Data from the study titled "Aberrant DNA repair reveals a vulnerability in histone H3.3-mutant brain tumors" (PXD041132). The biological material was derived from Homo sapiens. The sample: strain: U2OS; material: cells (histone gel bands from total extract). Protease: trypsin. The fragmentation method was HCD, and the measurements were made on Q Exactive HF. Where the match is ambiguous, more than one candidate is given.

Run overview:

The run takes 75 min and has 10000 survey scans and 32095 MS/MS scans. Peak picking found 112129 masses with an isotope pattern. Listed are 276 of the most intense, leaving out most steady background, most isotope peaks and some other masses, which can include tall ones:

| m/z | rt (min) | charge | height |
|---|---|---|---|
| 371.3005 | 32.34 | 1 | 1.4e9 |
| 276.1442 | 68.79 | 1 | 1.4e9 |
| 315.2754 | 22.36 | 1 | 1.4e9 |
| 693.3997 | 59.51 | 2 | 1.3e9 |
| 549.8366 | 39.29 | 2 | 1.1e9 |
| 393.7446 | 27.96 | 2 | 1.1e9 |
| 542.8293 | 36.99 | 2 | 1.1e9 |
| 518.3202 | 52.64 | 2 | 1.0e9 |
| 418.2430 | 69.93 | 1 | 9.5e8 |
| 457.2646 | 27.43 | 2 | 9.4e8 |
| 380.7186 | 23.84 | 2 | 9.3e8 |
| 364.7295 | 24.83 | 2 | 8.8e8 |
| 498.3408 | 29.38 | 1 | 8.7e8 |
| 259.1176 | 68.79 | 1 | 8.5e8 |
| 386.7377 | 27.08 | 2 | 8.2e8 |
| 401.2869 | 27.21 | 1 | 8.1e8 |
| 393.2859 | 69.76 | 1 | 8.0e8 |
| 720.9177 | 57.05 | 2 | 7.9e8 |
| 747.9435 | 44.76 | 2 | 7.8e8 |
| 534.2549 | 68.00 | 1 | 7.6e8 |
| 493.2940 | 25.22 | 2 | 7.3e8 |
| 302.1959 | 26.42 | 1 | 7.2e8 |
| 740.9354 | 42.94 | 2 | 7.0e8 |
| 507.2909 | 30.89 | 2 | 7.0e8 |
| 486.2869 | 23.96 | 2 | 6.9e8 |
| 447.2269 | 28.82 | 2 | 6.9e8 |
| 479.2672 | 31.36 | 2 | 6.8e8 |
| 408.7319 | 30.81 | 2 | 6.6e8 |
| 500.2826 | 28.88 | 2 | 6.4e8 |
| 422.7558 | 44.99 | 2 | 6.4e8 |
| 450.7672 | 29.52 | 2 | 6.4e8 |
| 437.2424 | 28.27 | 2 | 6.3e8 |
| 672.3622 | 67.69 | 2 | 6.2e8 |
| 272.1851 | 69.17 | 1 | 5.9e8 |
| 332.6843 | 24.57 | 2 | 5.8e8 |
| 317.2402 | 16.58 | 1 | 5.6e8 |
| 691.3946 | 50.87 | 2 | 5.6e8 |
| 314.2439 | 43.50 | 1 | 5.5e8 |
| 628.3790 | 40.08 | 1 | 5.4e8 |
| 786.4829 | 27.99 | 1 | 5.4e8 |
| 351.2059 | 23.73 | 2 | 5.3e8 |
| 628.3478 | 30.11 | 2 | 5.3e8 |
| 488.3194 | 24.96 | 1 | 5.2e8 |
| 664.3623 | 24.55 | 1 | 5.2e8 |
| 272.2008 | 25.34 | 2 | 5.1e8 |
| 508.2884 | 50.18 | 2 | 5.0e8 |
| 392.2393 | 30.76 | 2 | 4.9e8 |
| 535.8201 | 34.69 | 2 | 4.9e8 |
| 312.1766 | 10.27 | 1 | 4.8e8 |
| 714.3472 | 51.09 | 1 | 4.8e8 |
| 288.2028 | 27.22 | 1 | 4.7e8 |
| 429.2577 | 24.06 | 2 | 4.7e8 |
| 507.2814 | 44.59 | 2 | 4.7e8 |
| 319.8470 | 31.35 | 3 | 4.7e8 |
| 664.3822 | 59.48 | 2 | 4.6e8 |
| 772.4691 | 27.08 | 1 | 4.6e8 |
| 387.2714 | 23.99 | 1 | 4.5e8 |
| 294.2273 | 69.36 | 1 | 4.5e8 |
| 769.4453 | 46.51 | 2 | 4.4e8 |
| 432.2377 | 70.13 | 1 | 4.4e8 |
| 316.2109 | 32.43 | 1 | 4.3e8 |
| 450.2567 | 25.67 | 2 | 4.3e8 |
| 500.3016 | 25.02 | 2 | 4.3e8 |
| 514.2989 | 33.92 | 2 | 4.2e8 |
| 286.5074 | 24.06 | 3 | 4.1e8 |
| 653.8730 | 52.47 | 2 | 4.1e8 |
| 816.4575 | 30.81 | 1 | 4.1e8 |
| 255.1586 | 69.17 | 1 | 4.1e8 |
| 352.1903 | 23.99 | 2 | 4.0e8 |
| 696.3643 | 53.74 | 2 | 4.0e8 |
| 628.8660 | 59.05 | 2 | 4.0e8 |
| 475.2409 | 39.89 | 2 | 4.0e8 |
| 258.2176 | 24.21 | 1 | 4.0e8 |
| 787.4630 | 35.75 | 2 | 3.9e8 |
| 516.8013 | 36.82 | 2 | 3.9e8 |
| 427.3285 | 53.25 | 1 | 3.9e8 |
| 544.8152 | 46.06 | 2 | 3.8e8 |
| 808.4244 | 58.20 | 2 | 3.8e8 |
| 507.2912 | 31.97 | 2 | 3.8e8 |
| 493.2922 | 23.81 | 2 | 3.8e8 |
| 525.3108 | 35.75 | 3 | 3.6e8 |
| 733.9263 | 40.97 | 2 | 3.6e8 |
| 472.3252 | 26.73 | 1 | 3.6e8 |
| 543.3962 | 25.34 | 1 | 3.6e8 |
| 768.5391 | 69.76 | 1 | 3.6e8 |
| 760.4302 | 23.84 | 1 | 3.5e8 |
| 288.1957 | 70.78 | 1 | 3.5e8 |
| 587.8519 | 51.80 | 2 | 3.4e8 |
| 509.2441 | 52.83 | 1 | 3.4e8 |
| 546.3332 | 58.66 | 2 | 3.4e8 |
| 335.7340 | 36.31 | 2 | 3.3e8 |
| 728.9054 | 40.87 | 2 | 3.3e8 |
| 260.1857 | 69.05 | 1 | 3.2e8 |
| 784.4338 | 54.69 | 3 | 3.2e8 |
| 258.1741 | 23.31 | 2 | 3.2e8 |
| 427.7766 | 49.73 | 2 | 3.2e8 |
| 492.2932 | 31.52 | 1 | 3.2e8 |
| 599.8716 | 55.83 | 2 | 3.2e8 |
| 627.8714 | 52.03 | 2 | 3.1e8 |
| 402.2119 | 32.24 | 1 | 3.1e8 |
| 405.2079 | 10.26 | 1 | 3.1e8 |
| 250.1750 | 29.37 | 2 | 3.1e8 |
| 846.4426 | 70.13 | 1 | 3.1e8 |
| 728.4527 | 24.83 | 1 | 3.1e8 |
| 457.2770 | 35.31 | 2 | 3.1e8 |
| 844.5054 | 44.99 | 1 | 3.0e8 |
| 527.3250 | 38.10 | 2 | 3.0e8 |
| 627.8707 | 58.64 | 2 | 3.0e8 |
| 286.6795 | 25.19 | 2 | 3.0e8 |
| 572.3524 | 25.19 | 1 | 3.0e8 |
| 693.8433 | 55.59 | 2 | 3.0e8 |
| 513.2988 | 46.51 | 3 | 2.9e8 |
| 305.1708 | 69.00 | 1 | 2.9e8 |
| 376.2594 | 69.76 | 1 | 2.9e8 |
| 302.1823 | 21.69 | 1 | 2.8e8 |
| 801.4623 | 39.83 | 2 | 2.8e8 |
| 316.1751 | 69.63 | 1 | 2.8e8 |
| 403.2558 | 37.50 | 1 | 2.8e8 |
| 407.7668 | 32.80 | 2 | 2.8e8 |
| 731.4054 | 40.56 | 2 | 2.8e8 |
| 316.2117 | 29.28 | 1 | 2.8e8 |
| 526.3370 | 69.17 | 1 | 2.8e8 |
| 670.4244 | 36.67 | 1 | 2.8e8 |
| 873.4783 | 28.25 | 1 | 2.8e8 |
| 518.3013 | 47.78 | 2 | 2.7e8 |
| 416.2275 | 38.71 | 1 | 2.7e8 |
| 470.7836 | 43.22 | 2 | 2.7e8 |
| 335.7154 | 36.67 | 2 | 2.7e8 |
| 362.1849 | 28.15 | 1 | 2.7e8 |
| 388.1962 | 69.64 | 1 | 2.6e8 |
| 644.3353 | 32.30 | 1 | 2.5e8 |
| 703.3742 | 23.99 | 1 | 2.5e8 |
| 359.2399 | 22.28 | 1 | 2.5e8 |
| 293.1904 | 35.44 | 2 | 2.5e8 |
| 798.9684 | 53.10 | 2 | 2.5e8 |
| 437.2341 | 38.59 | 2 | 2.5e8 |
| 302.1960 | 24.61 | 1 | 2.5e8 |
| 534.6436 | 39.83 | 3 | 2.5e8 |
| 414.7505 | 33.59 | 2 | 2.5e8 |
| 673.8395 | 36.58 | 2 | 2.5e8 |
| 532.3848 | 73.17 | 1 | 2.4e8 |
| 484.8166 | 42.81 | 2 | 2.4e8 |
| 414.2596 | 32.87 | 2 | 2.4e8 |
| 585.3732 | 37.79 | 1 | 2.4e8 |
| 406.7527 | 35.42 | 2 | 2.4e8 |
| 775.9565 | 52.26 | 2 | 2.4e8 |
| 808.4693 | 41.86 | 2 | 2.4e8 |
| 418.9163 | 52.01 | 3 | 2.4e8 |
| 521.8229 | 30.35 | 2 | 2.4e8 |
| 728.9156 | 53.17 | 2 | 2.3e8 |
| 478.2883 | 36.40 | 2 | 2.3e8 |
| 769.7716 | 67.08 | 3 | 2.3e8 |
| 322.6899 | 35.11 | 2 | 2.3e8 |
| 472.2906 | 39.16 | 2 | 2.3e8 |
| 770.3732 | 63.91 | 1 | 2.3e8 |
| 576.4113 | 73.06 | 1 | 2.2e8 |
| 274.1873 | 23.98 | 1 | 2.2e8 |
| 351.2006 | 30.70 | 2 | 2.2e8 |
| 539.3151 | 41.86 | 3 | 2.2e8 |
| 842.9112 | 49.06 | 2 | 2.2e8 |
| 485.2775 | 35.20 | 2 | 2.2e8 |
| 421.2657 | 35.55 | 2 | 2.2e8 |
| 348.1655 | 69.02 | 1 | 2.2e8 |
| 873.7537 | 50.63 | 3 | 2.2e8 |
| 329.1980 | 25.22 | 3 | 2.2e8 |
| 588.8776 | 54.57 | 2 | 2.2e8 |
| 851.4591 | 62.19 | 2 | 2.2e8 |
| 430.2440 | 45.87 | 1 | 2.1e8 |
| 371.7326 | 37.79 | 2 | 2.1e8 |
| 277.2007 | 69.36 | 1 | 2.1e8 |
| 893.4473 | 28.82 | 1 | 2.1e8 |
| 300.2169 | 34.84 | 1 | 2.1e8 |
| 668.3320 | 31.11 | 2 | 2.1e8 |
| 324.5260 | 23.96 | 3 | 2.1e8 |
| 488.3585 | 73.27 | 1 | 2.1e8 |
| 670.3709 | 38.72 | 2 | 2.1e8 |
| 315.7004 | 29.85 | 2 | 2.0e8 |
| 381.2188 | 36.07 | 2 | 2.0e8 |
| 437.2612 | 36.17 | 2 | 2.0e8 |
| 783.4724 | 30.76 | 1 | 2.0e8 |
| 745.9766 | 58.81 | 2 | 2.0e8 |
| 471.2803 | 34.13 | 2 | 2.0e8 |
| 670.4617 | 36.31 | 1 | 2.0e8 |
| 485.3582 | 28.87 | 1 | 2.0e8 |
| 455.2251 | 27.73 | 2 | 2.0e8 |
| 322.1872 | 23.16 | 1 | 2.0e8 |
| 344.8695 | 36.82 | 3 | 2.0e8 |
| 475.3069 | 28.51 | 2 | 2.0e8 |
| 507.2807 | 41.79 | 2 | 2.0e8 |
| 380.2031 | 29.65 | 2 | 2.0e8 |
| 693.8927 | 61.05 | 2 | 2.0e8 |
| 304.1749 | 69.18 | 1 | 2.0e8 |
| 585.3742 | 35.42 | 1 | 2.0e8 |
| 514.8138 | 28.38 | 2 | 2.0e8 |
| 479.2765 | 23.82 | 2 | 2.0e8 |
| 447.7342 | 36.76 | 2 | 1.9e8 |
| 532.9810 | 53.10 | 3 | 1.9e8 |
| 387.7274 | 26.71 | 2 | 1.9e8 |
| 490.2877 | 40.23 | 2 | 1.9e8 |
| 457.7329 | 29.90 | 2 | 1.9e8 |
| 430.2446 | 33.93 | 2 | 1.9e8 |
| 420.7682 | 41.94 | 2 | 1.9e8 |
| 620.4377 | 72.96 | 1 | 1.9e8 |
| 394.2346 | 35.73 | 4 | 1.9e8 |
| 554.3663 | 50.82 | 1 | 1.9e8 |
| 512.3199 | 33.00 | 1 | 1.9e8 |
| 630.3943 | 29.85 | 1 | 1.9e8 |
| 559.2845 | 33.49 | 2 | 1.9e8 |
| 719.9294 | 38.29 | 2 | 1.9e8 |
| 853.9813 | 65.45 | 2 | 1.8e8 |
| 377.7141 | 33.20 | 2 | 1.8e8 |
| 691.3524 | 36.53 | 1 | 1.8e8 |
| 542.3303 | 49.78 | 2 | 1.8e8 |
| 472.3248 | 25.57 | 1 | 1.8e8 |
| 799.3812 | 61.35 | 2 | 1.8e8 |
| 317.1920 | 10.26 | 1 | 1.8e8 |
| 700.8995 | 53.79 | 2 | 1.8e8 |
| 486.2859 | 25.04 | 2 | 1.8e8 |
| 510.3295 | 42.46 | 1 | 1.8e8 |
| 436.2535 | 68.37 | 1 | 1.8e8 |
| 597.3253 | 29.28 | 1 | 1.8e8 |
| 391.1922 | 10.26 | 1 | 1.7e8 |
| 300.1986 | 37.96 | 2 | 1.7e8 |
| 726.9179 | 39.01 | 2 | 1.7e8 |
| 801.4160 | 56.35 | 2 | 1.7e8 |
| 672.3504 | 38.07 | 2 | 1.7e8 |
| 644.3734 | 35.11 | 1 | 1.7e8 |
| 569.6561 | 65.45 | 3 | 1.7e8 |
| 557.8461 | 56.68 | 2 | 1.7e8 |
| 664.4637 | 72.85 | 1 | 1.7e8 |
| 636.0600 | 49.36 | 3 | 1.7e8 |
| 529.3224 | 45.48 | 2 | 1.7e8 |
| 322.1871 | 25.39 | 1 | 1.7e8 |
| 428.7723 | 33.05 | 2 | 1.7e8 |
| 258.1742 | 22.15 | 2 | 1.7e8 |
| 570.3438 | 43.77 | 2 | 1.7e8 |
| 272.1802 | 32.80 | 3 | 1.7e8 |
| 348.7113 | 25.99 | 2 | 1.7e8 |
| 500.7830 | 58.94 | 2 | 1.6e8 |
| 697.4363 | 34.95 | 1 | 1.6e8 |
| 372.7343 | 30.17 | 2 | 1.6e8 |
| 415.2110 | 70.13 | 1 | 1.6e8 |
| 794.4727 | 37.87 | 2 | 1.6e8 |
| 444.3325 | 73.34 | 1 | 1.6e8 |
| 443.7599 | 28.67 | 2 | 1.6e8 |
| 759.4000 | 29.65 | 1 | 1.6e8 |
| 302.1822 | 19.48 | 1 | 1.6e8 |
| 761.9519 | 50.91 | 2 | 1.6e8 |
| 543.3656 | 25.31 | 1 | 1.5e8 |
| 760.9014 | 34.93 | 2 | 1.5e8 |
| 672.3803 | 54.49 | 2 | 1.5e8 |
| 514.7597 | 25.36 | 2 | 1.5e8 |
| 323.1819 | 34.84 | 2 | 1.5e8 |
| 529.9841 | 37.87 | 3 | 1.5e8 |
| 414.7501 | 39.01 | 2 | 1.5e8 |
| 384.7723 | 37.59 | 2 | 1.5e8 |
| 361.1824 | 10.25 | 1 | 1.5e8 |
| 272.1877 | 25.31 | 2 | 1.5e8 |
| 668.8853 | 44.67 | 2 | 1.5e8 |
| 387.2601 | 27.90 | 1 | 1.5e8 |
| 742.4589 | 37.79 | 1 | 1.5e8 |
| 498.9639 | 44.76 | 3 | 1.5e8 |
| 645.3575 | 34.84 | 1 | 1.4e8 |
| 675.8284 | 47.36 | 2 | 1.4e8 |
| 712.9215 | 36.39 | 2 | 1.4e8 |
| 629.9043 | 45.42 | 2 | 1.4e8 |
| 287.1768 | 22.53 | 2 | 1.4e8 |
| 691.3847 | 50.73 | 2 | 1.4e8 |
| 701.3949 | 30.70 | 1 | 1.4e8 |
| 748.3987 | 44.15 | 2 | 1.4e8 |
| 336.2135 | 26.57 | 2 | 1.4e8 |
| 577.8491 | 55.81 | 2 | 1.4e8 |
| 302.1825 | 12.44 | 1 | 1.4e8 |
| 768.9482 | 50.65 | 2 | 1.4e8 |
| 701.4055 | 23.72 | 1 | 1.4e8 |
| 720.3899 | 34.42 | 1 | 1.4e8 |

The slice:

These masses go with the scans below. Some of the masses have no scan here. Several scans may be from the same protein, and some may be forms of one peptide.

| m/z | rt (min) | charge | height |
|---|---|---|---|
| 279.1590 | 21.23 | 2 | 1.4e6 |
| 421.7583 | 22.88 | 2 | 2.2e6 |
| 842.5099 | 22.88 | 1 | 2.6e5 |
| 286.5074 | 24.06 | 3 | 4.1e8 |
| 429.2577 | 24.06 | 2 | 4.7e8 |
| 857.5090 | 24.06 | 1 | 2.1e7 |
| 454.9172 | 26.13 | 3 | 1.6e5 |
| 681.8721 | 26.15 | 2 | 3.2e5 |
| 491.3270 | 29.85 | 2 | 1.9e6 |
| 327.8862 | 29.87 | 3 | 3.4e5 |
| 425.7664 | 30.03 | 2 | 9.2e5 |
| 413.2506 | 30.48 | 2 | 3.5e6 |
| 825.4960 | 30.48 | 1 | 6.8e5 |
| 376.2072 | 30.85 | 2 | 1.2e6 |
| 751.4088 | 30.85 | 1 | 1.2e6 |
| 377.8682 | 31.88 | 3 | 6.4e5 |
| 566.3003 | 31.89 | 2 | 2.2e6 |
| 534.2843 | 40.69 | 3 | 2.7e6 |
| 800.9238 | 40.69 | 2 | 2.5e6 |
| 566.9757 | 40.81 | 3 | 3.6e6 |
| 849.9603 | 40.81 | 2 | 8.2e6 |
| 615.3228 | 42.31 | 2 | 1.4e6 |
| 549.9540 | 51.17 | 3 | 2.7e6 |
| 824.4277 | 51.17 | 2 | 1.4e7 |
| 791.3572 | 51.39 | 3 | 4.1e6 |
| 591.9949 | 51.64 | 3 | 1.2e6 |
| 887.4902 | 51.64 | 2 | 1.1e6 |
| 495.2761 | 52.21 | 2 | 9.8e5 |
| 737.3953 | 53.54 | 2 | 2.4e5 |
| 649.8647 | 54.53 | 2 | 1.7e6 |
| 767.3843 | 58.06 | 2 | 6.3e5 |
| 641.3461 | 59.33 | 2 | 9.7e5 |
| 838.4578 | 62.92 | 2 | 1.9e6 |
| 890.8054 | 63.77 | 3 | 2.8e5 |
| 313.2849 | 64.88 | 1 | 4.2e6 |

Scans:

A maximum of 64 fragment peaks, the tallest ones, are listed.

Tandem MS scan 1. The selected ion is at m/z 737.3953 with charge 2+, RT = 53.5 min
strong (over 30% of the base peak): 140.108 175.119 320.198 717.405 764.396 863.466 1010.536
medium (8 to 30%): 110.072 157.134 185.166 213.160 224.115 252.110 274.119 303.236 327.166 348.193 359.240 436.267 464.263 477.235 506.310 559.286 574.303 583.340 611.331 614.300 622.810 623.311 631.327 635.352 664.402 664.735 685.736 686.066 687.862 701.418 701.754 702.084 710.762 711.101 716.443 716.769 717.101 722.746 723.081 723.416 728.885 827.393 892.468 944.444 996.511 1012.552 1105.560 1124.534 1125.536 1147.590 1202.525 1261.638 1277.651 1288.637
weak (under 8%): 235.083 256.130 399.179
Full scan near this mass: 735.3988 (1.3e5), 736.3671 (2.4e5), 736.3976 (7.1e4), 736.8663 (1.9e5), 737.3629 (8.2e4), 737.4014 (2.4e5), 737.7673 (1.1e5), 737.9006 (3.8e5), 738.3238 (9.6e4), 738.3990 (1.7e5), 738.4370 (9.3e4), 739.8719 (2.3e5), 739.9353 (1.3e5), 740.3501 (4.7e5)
Best candidate: LVNHFVEEFK[Propionyl]R - strong, 90%
Protein: Heat shock 70 kDa protein 1A (HSPA1A, P0DMV8)
Annotation: {"imm H": 110.072, "y1": 175.119, "a2": 185.166, "b2": 213.160, "y2": 359.240, "int(NHF)": 399.179, "a4": 436.267, "b4": 464.263, "y3": 506.310, "y8^2+": 574.303, "a5": 583.340, "b5": 611.331, "y9-NH3^2+": 622.810, "y9-NH3^2+ M+1": 623.311, "y9^2+": 631.327, "y4": 635.352, "precursor-NH3^2+": 728.885, "y5": 764.396, "y6": 863.466, "y7": 1010.536, "y8": 1147.590, "y9": 1261.638}

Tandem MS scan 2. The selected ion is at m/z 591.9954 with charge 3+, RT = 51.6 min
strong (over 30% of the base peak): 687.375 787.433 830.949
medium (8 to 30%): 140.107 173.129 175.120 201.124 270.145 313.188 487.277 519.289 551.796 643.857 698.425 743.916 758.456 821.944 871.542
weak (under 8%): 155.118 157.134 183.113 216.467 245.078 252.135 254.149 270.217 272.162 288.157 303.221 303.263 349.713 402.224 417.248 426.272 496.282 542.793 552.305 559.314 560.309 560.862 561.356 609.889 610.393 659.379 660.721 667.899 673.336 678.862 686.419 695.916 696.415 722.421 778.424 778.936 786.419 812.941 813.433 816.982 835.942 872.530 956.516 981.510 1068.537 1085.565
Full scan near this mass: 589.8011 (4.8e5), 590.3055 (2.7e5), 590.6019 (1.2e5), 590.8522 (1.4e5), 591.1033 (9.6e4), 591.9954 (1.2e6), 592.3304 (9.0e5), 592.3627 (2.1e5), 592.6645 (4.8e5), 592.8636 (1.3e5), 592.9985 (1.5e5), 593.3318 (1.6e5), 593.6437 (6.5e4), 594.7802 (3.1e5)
Best candidate: ISSLSK[Propionyl]EGLIERTER - strong, 90%
Protein: Large ribosomal subunit protein mL45 (MRPL45, Q9BRJ2)
Annotation: {"a2": 173.129, "y1": 175.120, "b2-H2O": 183.113, "b2": 201.124, "int(SK[Propionyl]-H2O)": 254.149, "b3-H2O": 270.145, "int(SK[Propionyl])": 272.162, "b3": 288.157, "y6^2+": 402.224, "y8^2+": 487.277, "y12^3+": 496.282, "y9-H2O^2+": 542.793, "y9^2+": 551.796, "y10^2+": 643.857, "y11-NH3^2+": 678.862, "y11^2+": 687.375, "y12^2+": 743.916, "y13-H2O^2+": 778.424, "y6-NH3": 786.419, "y13^2+": 787.433, "y14-H2O^2+": 821.944, "y14^2+": 830.949, "y8-NH3": 956.516, "y9-NH3": 1085.565}

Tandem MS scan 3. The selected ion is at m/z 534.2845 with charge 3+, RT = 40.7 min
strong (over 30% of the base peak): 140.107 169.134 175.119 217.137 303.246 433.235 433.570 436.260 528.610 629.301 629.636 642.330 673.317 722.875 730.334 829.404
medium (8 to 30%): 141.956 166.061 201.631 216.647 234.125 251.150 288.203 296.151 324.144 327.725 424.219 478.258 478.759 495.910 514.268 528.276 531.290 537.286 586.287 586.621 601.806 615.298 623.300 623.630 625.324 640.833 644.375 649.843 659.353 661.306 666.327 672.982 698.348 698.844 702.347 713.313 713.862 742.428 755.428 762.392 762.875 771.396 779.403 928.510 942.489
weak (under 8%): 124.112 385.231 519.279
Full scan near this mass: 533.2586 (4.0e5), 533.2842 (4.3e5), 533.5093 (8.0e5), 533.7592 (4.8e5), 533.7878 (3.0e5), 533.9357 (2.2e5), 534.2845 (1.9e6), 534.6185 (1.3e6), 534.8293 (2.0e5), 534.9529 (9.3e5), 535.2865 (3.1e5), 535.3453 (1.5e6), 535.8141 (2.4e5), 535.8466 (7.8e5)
Best candidate: RLEESDVLQEARR - very strong, 99%
Protein: Mitochondrial import inner membrane translocase subunit TIM44 (TIMM44, O43615)
Annotation: {"y1": 175.119, "y3^2+": 201.631, "y3-NH3": 385.231, "y7^2+": 436.260, "y4-NH3": 514.268, "b4": 528.276, "precursor-NH3^3+": 528.610, "y4": 531.290, "y9^2+": 537.286, "y10^2+": 601.806, "b5": 615.298, "y5-NH3": 642.330, "y5": 659.353, "y11^2+": 666.327, "b6-NH3": 713.313, "b12^2+": 713.862, "y12^2+": 722.875, "b6": 730.334, "y6-NH3": 755.428, "b7": 829.404, "b8": 942.489}

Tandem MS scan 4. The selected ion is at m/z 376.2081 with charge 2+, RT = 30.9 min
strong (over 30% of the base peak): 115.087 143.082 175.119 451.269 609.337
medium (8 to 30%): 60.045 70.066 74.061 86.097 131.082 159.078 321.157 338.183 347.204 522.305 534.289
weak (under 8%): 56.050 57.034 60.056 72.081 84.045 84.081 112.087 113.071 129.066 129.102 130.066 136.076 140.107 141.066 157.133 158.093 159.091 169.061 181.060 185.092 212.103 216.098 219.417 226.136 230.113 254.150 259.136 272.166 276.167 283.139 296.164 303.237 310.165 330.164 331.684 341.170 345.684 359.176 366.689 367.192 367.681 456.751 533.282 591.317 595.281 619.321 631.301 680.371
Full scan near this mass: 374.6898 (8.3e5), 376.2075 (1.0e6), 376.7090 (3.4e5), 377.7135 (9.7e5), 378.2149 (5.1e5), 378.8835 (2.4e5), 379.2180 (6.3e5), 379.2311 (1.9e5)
Best candidate: AASAIYR - very strong, 99%
Protein: a variant or close relative of RNA-binding protein Raly (RALY, Q9UKM9)
Annotation: {"imm S": 60.045, "imm L/I": 86.097, "imm R-NH3": 112.087, "a2": 115.087, "int(AS-CO)": 131.082, "imm Y": 136.076, "int(AS-H2O)": 141.066, "b2": 143.082, "y1-NH3": 158.093, "int(AS)": 159.078, "y1": 175.119, "b3-H2O": 212.103, "b3": 230.113, "b4-H2O": 283.139, "y5-H2O^2+": 296.164, "y2-NH3": 321.157, "y6-H2O^2+": 331.684, "y2": 338.183, "y3": 451.269, "y4": 522.305, "y5": 609.337, "y6": 680.371}

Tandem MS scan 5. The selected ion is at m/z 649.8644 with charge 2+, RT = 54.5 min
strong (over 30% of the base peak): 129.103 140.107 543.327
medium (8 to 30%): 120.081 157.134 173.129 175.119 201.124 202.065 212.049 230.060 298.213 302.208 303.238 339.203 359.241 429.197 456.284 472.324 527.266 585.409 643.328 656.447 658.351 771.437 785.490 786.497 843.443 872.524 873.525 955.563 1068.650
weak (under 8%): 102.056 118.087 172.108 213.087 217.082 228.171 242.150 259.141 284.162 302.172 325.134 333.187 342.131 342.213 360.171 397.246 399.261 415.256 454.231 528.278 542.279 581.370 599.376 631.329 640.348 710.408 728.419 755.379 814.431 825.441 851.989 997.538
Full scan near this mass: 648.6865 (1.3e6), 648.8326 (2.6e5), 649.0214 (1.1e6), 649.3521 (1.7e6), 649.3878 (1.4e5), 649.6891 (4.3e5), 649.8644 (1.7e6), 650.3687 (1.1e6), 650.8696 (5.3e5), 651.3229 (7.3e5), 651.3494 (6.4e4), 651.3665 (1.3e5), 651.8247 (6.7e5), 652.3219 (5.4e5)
Best candidate: TVTLK[Propionyl]EDPGK[Propionyl]V - strong, 90%
Protein: Glutamine--tRNA ligase (QARS1, P47897)
Annotation: {"imm E": 102.056, "y1": 118.087, "a2": 173.129, "b2": 201.124, "b3-H2O": 284.162, "b3": 302.172, "y2": 302.208, "b4-H2O": 397.246, "b4": 415.256, "y4": 456.284, "b5-H2O": 581.370, "b5": 599.376, "b6-H2O": 710.408, "b6": 728.419, "b7-H2O": 825.441, "b7": 843.443, "b9": 997.538}

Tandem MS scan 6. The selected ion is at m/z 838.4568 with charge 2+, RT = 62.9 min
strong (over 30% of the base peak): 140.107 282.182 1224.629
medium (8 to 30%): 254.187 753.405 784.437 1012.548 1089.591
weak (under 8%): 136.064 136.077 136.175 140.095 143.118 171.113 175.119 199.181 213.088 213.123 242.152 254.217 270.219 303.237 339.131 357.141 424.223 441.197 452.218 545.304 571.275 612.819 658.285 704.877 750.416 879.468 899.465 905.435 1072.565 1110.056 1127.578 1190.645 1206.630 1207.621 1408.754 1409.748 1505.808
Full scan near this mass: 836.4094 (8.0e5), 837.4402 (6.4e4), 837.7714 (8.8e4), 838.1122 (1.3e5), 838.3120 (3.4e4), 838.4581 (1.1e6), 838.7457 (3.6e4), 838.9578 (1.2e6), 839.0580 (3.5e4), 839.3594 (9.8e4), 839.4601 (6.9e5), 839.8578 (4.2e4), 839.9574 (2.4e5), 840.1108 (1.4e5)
Best candidate: AVPK[Propionyl]PDLDSYVFLR - strong, 90%
Protein: DNA replication complex GINS protein SLD5 (GINS4, Q9BRT9)
Annotation: {"imm Y": 136.077, "a2": 143.118, "b2": 171.113, "y1": 175.119, "int(PD)": 213.088, "int(PK[Propionyl]-CO)": 254.187, "int(PK[Propionyl])": 282.182, "int(PDLD)": 441.197, "y10^2+": 612.819, "y11^2+": 704.877, "y12^2+": 753.405, "y6": 784.437, "y7": 899.465, "y8": 1012.548, "y9": 1127.578, "y10": 1224.629, "y11": 1408.754, "y11 M+1": 1409.748, "y12": 1505.808}

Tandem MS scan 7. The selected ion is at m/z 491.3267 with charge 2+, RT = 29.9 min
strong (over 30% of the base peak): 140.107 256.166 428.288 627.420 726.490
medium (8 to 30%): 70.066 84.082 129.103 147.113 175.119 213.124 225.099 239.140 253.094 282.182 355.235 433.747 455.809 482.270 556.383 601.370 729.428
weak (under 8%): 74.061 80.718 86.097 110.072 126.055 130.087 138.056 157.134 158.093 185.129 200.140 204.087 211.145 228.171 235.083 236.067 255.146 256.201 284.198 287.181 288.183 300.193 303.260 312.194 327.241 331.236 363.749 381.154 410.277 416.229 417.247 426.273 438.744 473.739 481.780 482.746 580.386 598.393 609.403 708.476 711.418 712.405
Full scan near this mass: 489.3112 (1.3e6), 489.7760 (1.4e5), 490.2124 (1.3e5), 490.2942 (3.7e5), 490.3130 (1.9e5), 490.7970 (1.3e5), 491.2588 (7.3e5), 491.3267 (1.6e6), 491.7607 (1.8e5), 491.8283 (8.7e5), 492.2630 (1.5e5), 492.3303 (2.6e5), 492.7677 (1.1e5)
Best candidate: AK[Propionyl]VAKPK[Propionyl]K - strong, 90%
Protein: Histone H1.2 (H1-2, P16403)
Annotation: {"imm P": 70.066, "imm K-NH3": 84.082, "y1-H2O": 129.103, "y1-NH3": 130.087, "y1": 147.113, "int(AK)": 200.140, "a2": 228.171, "b2-NH3": 239.140, "b2": 256.166, "int(K[Propionyl]V-CO)": 256.201, "int(PK[Propionyl])": 282.182, "int(K[Propionyl]V)": 284.198, "a3": 327.241, "y2": 331.236, "b3": 355.235, "y6^2+": 363.749, "y3-H2O": 410.277, "b4": 426.273, "y3": 428.288, "y7^2+": 455.809, "y4": 556.383, "y5": 627.420, "y6": 726.490}

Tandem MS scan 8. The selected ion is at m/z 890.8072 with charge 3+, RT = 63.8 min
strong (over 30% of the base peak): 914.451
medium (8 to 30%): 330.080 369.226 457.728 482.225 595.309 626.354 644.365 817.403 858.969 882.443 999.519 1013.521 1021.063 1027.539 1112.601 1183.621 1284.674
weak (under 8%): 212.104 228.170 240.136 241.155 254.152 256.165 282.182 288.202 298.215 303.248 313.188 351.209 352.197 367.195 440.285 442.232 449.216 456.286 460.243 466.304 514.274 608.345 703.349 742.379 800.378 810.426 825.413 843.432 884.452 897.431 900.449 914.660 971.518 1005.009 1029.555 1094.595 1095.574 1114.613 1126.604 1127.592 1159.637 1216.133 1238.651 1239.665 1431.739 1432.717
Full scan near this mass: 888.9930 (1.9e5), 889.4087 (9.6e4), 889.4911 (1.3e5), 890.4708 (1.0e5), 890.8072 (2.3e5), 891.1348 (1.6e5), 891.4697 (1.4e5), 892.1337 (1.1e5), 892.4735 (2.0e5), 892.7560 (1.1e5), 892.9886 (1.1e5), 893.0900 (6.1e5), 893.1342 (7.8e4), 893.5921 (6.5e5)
Best candidate: ASTSLK[Propionyl]PPTADLFTGVLPNGYNPPR picked at isotope +1 - weak, 40%
Protein: Lysosomal alpha-mannosidase (MAN2B1, O00754), if the peptide is right
Annotation: {"int(PN)": 212.104, "int(K[Propionyl]P)": 282.182, "int(LK[Propionyl])": 298.215, "y3-NH3": 352.197, "y3": 369.226, "b5-H2O": 442.232, "y8-NH3^2+": 449.216, "y8^2+": 457.728, "b5": 460.243, "int(PPTAD)": 482.225, "y9^2+": 514.274, "int(PPTADL)": 595.309, "b6-H2O": 626.354, "b6": 644.365, "y6": 703.349, "y7-NH3": 800.378, "y7": 817.403, "precursor-H2O^3+": 884.452, "y8-NH3": 897.431, "y8": 914.451, "y19-NH3^2+": 1005.009, "y19^2+": 1013.521, "y9": 1027.539, "y10": 1126.604, "y11": 1183.621, "b12": 1238.651, "b12 M+1": 1239.665, "y12": 1284.674, "y13": 1431.739}

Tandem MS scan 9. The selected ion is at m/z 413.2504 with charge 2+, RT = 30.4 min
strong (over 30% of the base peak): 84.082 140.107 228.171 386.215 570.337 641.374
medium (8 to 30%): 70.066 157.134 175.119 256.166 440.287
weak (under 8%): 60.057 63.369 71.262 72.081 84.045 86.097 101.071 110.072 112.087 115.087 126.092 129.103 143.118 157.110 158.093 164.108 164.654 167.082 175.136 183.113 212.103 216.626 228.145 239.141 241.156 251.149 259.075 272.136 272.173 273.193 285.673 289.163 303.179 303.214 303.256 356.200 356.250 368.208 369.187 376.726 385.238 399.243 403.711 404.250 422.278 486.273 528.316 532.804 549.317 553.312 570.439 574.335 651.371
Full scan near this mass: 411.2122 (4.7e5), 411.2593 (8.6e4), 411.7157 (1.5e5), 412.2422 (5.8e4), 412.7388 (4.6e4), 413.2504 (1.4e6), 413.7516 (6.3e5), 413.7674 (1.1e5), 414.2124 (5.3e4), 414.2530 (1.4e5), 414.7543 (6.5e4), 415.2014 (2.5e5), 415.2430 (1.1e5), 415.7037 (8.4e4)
Best candidate: K[Propionyl]ALANPR - strong, 85%
Protein: Pseudouridylate synthase 7 homolog (PUS7, Q96PZ0)
Annotation: {"imm P": 70.066, "imm L/I": 86.097, "imm R-NH3": 112.087, "y1-H2O": 157.110, "a1": 157.134, "y1-NH3": 158.093, "y1": 175.119, "int(NP)": 212.103, "a2": 228.171, "b2-NH3": 239.141, "b2": 256.166, "y2": 272.173, "y5^2+": 285.673, "y3-H2O": 368.208, "y3-NH3": 369.187, "y3": 386.215, "precursor-H2O^2+": 404.250, "b4-H2O": 422.278, "b4": 440.287, "y5-NH3": 553.312, "y5": 570.337, "y6": 641.374}

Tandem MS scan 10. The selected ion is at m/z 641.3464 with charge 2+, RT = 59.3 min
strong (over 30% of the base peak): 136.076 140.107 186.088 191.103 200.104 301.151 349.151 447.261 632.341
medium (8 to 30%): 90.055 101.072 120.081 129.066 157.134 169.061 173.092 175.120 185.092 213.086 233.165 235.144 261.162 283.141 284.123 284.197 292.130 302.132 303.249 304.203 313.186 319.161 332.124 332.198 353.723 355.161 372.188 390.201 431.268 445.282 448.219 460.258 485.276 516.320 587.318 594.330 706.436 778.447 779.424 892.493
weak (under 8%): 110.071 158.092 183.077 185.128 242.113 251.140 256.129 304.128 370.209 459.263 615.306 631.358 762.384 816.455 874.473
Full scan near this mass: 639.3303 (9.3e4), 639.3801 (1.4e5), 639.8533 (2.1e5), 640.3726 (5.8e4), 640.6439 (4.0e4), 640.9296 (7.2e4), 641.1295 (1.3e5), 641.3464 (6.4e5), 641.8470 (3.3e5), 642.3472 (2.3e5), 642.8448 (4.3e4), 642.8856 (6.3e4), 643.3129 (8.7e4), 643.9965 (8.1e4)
Best candidate: GQYVK[Propionyl]FLAQTA - strong, 90%
Protein: Acireductone dioxygenase (ADI1, Q9BV57)
Annotation: {"y1": 90.055, "imm Q": 101.072, "imm F": 120.081, "imm Y": 136.076, "int(LA-CO)": 157.134, "a2": 158.092, "b2-NH3": 169.061, "y2-H2O": 173.092, "int(LA)": 185.128, "b2": 186.088, "y2": 191.103, "int(AQ)": 200.104, "int(FL-CO)": 233.165, "int(FL)": 261.162, "int(VK[Propionyl])": 284.197, "int(QY)": 292.130, "y3-H2O": 301.151, "y3-NH3": 302.132, "int(K[Propionyl]F-CO)": 304.203, "int(LAQ)": 313.186, "y3": 319.161, "b3-NH3": 332.124, "int(K[Propionyl]F)": 332.198, "b3": 349.151, "y4-H2O": 372.188, "y4": 390.201, "int(VK[Propionyl]F)": 431.268, "int(K[Propionyl]FL)": 445.282, "int(YVK[Propionyl])": 447.261, "b4": 448.219, "int(FLAQ)": 460.258, "y5-H2O": 485.276, "int(K[Propionyl]FLA)": 516.320, "int(YVK[Propionyl]F)": 594.330, "b5": 632.341, "b6-NH3": 762.384, "y7-H2O": 816.455, "b7": 892.493}

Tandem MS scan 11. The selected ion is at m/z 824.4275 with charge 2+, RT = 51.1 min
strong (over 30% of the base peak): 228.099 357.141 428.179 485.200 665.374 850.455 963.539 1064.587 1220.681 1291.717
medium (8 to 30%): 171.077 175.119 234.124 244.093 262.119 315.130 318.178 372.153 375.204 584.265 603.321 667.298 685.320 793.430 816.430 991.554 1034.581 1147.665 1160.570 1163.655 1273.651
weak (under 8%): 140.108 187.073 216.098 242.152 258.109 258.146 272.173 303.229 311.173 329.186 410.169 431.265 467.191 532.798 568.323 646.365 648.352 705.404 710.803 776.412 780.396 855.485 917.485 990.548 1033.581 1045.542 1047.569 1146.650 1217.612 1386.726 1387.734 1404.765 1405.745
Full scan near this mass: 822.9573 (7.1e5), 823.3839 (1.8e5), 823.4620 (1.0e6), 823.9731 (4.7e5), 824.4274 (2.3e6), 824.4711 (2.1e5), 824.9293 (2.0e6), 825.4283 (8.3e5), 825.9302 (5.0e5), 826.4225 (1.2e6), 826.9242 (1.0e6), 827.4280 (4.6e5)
Best candidate: NFILDQTNVSAAAQR - strong, 90%
Protein: Heterogeneous nuclear ribonucleoprotein U (HNRNPU, Q00839)
Annotation: {"y1": 175.119, "a2": 234.124, "b2": 262.119, "b3": 375.204, "b5": 603.321, "y8": 816.430, "y9": 917.485, "b9": 1045.542, "y11": 1160.570, "y12": 1273.651, "y13": 1386.726, "y13 M+1": 1387.734}

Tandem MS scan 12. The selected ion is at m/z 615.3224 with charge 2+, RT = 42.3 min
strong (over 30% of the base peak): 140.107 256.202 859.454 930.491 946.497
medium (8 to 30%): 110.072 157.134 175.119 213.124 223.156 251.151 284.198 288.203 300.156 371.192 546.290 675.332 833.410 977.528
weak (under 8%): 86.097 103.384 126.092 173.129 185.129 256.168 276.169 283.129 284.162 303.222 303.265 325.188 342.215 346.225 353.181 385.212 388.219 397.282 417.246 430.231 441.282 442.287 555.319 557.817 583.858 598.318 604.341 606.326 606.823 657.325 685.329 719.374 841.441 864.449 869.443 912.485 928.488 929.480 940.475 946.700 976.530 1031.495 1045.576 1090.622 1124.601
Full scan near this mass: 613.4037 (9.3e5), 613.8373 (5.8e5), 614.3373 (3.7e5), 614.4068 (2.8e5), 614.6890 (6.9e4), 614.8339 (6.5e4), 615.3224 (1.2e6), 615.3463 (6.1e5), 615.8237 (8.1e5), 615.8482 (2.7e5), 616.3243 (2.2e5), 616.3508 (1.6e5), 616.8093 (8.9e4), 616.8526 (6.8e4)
Best candidate: ELQALEEELR - very strong, 99%
Protein: Tubulin epsilon and delta complex protein 1 (TEDC1, Q86SX3)
Annotation: {"imm L/I": 86.097, "y1": 175.119, "y2": 288.203, "b3-H2O": 353.181, "b3": 371.192, "y3": 417.246, "y7^2+": 430.231, "y4": 546.290, "b5": 555.319, "y5-H2O": 657.325, "y5": 675.332, "y7-H2O": 841.441, "y7": 859.454}

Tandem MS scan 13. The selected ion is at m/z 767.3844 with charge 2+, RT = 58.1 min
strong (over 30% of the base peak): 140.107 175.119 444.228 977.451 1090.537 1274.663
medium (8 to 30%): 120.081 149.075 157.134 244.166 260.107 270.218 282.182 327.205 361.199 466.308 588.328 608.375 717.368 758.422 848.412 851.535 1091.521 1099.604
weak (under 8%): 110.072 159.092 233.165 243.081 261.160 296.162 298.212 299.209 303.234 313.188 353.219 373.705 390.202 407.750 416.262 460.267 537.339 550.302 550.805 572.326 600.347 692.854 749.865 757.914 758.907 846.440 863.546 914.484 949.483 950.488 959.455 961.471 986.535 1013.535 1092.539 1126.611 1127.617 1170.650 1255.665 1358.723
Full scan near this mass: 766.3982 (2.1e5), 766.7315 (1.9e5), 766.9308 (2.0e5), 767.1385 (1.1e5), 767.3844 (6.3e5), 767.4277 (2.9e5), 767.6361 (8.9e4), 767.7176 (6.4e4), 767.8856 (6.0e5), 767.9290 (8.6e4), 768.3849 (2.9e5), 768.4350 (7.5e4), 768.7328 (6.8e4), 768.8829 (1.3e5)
Best candidate: MQK[Propionyl]LEMEQVWR - strong, 90%
Protein: Lysosomal alpha-mannosidase (MAN2B1, O00754)
Annotation: {"imm W": 159.092, "y1": 175.119, "b2-NH3": 243.081, "b2": 260.107, "y2": 361.199, "b3": 444.228, "y3": 460.267, "y4": 588.328, "y10-H2O^2+": 692.854, "y5": 717.368, "y6": 848.412, "y7": 977.451, "y8": 1090.537, "y9": 1274.663}

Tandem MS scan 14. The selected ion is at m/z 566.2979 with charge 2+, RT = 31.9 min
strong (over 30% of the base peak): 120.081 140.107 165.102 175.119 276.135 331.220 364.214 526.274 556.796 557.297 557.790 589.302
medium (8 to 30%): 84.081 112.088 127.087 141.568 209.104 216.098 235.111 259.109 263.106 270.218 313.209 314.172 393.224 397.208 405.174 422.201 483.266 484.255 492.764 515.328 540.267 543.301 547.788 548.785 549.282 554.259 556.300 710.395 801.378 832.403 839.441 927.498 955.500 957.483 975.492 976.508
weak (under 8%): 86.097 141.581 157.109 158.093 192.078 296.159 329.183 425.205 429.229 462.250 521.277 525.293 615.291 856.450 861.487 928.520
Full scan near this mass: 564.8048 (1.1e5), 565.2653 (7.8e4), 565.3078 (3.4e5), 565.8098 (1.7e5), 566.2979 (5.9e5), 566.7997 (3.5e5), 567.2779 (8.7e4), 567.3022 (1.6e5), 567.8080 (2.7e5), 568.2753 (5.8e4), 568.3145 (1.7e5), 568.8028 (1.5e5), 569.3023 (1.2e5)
Best candidate: FQEK[Propionyl]PDRR - strong, 90%
Protein: Secernin-1 (SCRN1, Q12765)
Annotation: {"imm R-NH3": 112.088, "imm F": 120.081, "y1-H2O": 157.109, "y1-NH3": 158.093, "y1": 175.119, "b2-NH3": 259.109, "b2": 276.135, "int(EK[Propionyl]-H2O)": 296.159, "y2-H2O": 313.209, "int(EK[Propionyl])": 314.172, "y2": 331.220, "y5^2+": 364.214, "int(K[Propionyl]PD)": 397.208, "b3": 405.174, "y7-NH3^2+": 484.255, "y7^2+": 492.764, "y4-H2O": 525.293, "y4-NH3": 526.274, "y4": 543.301, "precursor-H2O^2+": 557.297, "precursor-NH3^2+": 557.790, "b4": 589.302, "y5-NH3": 710.395, "b6": 801.378, "y6-NH3": 839.441, "b7": 957.483}

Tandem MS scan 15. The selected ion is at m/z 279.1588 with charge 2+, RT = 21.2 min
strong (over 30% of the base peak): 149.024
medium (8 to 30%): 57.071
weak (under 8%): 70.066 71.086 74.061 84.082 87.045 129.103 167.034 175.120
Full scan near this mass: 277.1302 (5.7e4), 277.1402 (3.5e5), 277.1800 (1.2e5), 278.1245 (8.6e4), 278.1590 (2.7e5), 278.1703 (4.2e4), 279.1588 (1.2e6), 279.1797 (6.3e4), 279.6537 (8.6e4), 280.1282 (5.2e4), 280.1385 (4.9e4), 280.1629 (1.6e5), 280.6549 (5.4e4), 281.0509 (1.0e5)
Best candidate: unassigned

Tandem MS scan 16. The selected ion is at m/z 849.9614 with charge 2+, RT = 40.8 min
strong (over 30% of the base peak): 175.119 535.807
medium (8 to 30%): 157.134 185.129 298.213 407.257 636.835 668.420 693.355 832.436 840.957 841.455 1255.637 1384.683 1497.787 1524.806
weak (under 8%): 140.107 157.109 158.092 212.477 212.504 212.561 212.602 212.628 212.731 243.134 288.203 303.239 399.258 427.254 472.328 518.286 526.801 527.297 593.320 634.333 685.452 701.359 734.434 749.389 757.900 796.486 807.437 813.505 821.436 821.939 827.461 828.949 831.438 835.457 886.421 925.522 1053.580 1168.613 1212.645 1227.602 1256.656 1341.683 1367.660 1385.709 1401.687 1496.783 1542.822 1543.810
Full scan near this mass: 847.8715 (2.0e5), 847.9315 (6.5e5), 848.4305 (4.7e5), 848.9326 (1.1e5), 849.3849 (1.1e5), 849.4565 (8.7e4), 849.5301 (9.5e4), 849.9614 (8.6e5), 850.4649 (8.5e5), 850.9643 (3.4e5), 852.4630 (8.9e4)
Best candidate: AIIESDQEQGRK[Propionyl]LR - strong, 90%
Protein: Secernin-1 (SCRN1, Q12765)
Annotation: {"y1-H2O": 157.109, "a2": 157.134, "y1-NH3": 158.092, "y1": 175.119, "b2": 185.129, "int(IE)": 243.134, "y2": 288.203, "b3": 298.213, "a4": 399.258, "b4": 427.254, "y3": 472.328, "y8-H2O^2+": 526.801, "y8-NH3^2+": 527.297, "y8^2+": 535.807, "y9^2+": 593.320, "y10^2+": 636.835, "y5-NH3": 668.420, "y5": 685.452, "y11^2+": 701.359, "y12-NH3^2+": 749.389, "y12^2+": 757.900, "y6-NH3": 796.486, "y6": 813.505, "precursor-H2O^2+": 840.957, "precursor-NH3^2+": 841.455, "b8": 886.421, "y7-NH3": 925.522, "y8-NH3": 1053.580, "y9-NH3": 1168.613, "b11": 1227.602, "y10-NH3": 1255.637, "y11-NH3": 1384.683, "y12-H2O": 1496.783, "y12-H2O M+1": 1497.787, "b13": 1524.806}

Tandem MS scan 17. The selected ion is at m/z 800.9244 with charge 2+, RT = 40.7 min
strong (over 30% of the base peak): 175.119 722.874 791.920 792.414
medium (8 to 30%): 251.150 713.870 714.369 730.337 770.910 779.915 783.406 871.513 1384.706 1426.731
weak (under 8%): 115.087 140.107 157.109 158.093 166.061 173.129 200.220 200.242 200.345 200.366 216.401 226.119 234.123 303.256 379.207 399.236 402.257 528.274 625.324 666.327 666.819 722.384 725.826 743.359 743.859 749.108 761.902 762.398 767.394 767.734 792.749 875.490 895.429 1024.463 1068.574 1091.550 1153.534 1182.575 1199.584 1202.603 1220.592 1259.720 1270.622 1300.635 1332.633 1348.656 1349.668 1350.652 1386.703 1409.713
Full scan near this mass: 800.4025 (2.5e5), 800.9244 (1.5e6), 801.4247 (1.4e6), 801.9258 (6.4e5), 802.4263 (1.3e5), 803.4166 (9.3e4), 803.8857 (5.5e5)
The same neutral mass as scan 3, at another charge and at about the same time. The peaks in common include scan 3's b4, b6, b12^2+, y1, y11^2+ and y12^2+.
Best candidate: RLEESDVLQEARR - very strong, 99%
Protein: Mitochondrial import inner membrane translocase subunit TIM44 (TIMM44, O43615)
Annotation: {"y1-H2O": 157.109, "y1-NH3": 158.093, "y1": 175.119, "b3": 399.236, "y3": 402.257, "b4": 528.274, "y11^2+": 666.327, "b12^2+": 713.870, "y12-NH3^2+": 714.369, "y12^2+": 722.874, "b6": 730.337, "precursor-H2O^2+": 791.920, "precursor-NH3^2+": 792.414, "y7": 871.513, "b10-NH3": 1182.575, "b10": 1199.584, "y10": 1202.603, "b11": 1270.622, "b12-NH3": 1409.713, "b12": 1426.731}

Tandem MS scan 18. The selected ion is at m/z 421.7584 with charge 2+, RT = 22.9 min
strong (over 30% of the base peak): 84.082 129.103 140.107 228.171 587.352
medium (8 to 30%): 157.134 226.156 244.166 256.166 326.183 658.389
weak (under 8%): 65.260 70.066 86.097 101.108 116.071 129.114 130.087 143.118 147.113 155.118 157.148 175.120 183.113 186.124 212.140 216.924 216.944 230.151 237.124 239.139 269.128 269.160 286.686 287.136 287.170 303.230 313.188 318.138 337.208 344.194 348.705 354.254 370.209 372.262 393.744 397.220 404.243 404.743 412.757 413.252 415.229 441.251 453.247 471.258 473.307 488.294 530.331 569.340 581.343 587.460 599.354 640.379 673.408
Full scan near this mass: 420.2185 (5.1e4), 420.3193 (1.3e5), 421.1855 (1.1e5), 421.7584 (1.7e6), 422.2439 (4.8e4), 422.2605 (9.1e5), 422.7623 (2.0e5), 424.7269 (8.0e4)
Best candidate: K[Propionyl]AGGTKPK - strong, 85% / [Propionyl]-KAGGTKPK - very weak, 5%
Localization is not certain.
Protein: Histone H1.2 (H1-2, P16403)
Annotation under the best match: {"imm P": 70.066, "imm K-NH3": 84.082, "imm K": 101.108, "y1-H2O": 129.103, "y1-NH3": 130.087, "y1": 147.113, "a1": 157.134, "int(TK-H2O)": 212.140, "y2-H2O": 226.156, "a2": 228.171, "int(TK)": 230.151, "b2-NH3": 239.139, "y2": 244.166, "b2": 256.166, "int(GTK-H2O)": 269.160, "int(AGGT)": 287.136, "int(GTK)": 287.170, "b3": 313.188, "int(GGTK)": 344.194, "b7^2+": 348.705, "y3-H2O": 354.254, "b4": 370.209, "y3": 372.262, "precursor-H2O^2+": 412.757, "b5-H2O": 453.247, "b5": 471.258, "y4": 473.307, "y5": 530.331, "y6-H2O": 569.340, "b6-H2O": 581.343, "y6": 587.352, "b6": 599.354, "y7-H2O": 640.379, "y7": 658.389}

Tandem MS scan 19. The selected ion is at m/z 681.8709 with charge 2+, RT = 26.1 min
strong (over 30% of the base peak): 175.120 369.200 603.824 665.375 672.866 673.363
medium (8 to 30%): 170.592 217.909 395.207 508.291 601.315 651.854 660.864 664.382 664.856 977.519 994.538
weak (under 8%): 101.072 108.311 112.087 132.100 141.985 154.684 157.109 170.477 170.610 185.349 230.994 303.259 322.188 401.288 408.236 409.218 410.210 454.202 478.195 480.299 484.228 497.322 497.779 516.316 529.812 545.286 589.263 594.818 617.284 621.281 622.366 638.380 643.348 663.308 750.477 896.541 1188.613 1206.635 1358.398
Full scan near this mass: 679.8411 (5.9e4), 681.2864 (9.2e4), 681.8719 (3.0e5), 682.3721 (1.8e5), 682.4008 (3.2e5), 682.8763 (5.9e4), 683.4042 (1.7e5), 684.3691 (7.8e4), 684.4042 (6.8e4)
Best candidate: GVK[Propionyl]RPREDHGR - strong, 90%
Protein: Heterogeneous nuclear ribonucleoprotein U (HNRNPU, Q00839)
Annotation: {"imm R-NH3": 112.087, "y1-H2O": 157.109, "y1": 175.120, "y3": 369.200, "b4-NH3": 480.299, "y4": 484.228, "b4": 497.322, "b8^2+": 497.779, "b10^2+": 594.818, "y9^2+": 603.824, "precursor-H2O^2+": 672.866, "precursor-NH3^2+": 673.363, "b6": 750.477, "b8-NH3": 977.519, "b8": 994.538, "b10": 1188.613, "y9": 1206.635}

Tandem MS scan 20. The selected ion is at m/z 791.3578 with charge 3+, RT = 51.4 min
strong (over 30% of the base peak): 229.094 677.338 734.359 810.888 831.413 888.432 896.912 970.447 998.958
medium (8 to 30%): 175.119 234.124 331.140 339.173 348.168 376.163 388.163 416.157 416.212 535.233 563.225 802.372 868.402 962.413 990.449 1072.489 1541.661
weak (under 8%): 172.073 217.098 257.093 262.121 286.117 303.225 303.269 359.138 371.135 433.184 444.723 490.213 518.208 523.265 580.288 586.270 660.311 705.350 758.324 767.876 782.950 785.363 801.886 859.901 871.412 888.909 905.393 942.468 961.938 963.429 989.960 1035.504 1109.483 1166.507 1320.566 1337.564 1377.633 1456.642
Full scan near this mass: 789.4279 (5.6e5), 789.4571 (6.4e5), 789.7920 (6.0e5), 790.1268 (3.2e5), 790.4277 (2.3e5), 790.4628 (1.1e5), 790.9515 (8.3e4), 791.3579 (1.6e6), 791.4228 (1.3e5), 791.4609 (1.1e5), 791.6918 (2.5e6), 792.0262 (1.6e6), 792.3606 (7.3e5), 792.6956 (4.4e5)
Best candidate: GGNFGFGDSRGGGGNFGPGPGSNFR - very strong, 99%
Protein: Heterogeneous nuclear ribonucleoproteins A2/B1 (HNRNPA2B1, P22626)
Annotation: {"int(GN)": 172.073, "y1": 175.119, "b3": 229.094, "int(NF-CO)": 234.124, "int(NF)": 262.121, "int(GGGN)": 286.117, "y6^2+": 339.173, "a4": 348.168, "b4-NH3": 359.138, "b4": 376.163, "b5-NH3": 416.157, "y8^2+": 416.212, "b5": 433.184, "y9^2+": 444.723, "y4": 523.265, "b6-NH3": 563.225, "y5": 580.288, "y6-NH3": 660.311, "y6": 677.338, "y7": 734.359, "precursor-H2O^3+": 785.363, "y17-H2O^2+": 801.886, "y17-NH3^2+": 802.372, "y17^2+": 810.888, "y8": 831.413, "y18^2+": 868.402, "y9-NH3": 871.412, "y9": 888.432, "y19^2+": 896.912, "y20-NH3^2+": 961.938, "y20^2+": 970.447, "y21-H2O^2+": 989.960, "y21-NH3^2+": 990.449, "y21^2+": 998.958, "y10": 1035.504, "y22^2+": 1072.489, "b12": 1109.483, "b13": 1166.507, "b15": 1337.564, "y15": 1377.633, "b17": 1541.661}

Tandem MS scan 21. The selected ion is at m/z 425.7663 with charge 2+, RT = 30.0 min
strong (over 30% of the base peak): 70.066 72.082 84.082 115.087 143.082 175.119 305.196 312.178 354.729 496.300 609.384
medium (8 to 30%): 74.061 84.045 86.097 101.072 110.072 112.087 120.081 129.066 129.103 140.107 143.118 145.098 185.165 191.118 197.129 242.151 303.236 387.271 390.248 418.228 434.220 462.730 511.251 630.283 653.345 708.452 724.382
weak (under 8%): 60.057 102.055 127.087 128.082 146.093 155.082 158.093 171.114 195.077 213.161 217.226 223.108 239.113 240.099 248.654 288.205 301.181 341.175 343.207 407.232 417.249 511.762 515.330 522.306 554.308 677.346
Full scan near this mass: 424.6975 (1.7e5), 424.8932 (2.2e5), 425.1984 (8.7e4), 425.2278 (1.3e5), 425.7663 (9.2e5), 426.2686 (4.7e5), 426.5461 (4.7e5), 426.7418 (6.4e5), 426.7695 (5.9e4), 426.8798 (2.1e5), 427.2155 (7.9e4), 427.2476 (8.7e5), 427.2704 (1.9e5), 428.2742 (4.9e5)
Best candidate: AAVIK[Propionyl]HR - strong, 90%
Protein: EKC/KEOPS complex subunit TP53RK (TP53RK, Q96S44)
Annotation: {"imm V": 72.082, "imm L/I": 86.097, "imm H": 110.072, "imm R-NH3": 112.087, "a2": 115.087, "b2": 143.082, "int(AV-CO)": 143.118, "y1-NH3": 158.093, "int(AV)": 171.114, "y1": 175.119, "int(VI-CO)": 185.165, "int(VI)": 213.161, "b3": 242.151, "y4^2+": 305.196, "y2": 312.178, "y5^2+": 354.729, "y6^2+": 390.248, "y3": 496.300, "y4": 609.384, "y5": 708.452}

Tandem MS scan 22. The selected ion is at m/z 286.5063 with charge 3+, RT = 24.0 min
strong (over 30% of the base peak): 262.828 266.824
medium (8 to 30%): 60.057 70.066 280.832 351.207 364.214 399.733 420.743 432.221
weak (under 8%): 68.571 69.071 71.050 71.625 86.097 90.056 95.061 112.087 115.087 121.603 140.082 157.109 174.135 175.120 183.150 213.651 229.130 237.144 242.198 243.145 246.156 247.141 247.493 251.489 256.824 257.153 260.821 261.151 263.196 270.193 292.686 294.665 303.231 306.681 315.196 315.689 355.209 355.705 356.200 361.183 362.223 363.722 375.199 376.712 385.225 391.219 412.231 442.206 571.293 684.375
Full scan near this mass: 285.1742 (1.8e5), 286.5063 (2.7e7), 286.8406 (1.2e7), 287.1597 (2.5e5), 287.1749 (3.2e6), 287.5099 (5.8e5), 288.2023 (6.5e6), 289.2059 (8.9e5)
Best candidate: RLRGEAR - very strong, 99%
Protein: LEM domain-containing protein 2 (LEMD2, Q8NC56)
Annotation: {"imm L/I": 86.097, "imm R-NH3": 112.087, "y1-H2O": 157.109, "y1": 175.120, "b3^2+": 213.651, "y2-NH3": 229.130, "a2": 242.198, "y2": 246.156, "b2": 270.193, "precursor-NH3^3+": 280.832, "y5^2+": 294.665, "b5^2+": 306.681, "y6^2+": 351.207, "y3": 375.199, "y4": 432.221, "y5-NH3": 571.293, "y6-NH3": 684.375}

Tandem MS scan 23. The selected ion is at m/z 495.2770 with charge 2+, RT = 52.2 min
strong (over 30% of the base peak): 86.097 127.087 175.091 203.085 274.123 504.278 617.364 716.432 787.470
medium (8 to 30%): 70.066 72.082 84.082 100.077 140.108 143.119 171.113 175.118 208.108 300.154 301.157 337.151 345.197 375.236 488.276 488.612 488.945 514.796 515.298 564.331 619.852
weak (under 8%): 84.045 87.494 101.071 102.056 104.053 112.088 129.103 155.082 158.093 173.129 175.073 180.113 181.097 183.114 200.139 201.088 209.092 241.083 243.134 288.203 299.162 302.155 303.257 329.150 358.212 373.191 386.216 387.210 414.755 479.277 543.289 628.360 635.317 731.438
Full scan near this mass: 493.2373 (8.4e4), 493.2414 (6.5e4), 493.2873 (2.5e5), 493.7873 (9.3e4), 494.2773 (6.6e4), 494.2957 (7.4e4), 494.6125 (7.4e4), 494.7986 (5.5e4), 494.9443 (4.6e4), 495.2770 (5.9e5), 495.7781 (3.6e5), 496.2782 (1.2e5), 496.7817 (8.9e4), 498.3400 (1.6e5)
Best candidate: AMAVLESLR - very strong, 99%
Protein: Glutamine--tRNA ligase (QARS1, P47897)
Annotation: {"imm V": 72.082, "imm E-H2O": 84.045, "imm L/I": 86.097, "imm E": 102.056, "imm M": 104.053, "imm R-NH3": 112.088, "int(AV-CO)": 143.119, "y1-NH3": 158.093, "int(AV)": 171.113, "a2": 175.091, "y1": 175.118, "b2": 203.085, "int(LE)": 243.134, "b3": 274.123, "y2": 288.203, "int(MAV)": 302.155, "a4": 345.197, "y3-NH3": 358.212, "b4": 373.191, "y3": 375.236, "y4": 504.278, "y5": 617.364, "y6": 716.432, "y7": 787.470}

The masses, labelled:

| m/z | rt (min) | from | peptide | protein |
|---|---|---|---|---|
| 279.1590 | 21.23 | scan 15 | unknown | - |
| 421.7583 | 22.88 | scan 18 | K[Propionyl]AGGTKPK (site uncertain) | H1-2 |
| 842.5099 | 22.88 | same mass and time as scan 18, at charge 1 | K[Propionyl]AGGTKPK (site uncertain) | H1-2 |
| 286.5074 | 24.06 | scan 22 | RLRGEAR | LEMD2 |
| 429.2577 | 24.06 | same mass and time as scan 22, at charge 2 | RLRGEAR | LEMD2 |
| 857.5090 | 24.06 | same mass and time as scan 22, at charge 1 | RLRGEAR | LEMD2 |
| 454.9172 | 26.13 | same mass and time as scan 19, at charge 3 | GVK[Propionyl]RPREDHGR | HNRNPU |
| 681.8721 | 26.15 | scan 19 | GVK[Propionyl]RPREDHGR | HNRNPU |
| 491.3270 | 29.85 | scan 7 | AK[Propionyl]VAKPK[Propionyl]K | H1-2 |
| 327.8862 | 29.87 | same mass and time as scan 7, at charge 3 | AK[Propionyl]VAKPK[Propionyl]K | H1-2 |
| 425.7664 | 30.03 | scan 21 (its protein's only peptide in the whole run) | AAVIK[Propionyl]HR | TP53RK (rests on one peptide) |
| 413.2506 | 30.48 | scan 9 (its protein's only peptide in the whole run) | K[Propionyl]ALANPR | PUS7 (rests on one peptide) |
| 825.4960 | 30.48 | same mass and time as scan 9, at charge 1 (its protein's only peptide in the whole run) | K[Propionyl]ALANPR | PUS7 (rests on one peptide) |
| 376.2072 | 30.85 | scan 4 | AASAIYR | a variant or close relative of RALY |
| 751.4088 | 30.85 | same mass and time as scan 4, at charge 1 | AASAIYR | a variant or close relative of RALY |
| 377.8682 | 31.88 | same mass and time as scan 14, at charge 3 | FQEK[Propionyl]PDRR | SCRN1 |
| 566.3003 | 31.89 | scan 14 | FQEK[Propionyl]PDRR | SCRN1 |
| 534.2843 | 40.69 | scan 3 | RLEESDVLQEARR | TIMM44 |
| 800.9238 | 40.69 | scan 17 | RLEESDVLQEARR | TIMM44 |
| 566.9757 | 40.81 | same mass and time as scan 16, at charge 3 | AIIESDQEQGRK[Propionyl]LR | SCRN1 |
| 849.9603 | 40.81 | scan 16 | AIIESDQEQGRK[Propionyl]LR | SCRN1 |
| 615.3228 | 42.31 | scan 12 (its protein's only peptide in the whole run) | ELQALEEELR | TEDC1 (rests on one peptide) |
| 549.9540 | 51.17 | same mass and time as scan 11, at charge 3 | NFILDQTNVSAAAQR | HNRNPU |
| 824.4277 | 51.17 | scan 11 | NFILDQTNVSAAAQR | HNRNPU |
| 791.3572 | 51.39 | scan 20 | GGNFGFGDSRGGGGNFGPGPGSNFR | HNRNPA2B1 |
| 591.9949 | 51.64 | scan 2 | ISSLSK[Propionyl]EGLIERTER | MRPL45 |
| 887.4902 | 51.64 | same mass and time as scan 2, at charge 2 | ISSLSK[Propionyl]EGLIERTER | MRPL45 |
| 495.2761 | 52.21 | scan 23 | AMAVLESLR | QARS1 |
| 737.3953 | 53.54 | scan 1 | LVNHFVEEFK[Propionyl]R | HSPA1A |
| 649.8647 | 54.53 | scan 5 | TVTLK[Propionyl]EDPGK[Propionyl]V | QARS1 |
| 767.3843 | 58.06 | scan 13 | MQK[Propionyl]LEMEQVWR | MAN2B1 |
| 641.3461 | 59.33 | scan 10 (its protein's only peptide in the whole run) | GQYVK[Propionyl]FLAQTA | ADI1 (rests on one peptide) |
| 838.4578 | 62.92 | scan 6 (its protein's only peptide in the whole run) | AVPK[Propionyl]PDLDSYVFLR | GINS4 (rests on one peptide) |
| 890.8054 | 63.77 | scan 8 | ASTSLK[Propionyl]PPTADLFTGVLPNGYNPPR picked at isotope +1 (only a guess) | MAN2B1, if the peptide is right |
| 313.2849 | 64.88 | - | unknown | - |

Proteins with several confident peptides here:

- Scans 5 and 23: 2 peptides of Glutamine--tRNA ligase (QARS1, P47897). These scans cover residues 568-576 and 765-775 of its 775 residues.
- Scans 7 and 18: 2 peptides of Histone H1.2 (H1-2, P16403). These scans cover residues 122-129 and 177-184 of its 213 residues.
- Scans 11 and 19: 2 peptides of Heterogeneous nuclear ribonucleoprotein U (HNRNPU, Q00839). These scans cover residues 245-255 and 576-590 of its 825 residues.
- Scans 14 and 16: 2 peptides of Secernin-1 (SCRN1, Q12765). These scans cover residues 337-344 and 356-369 of its 414 residues.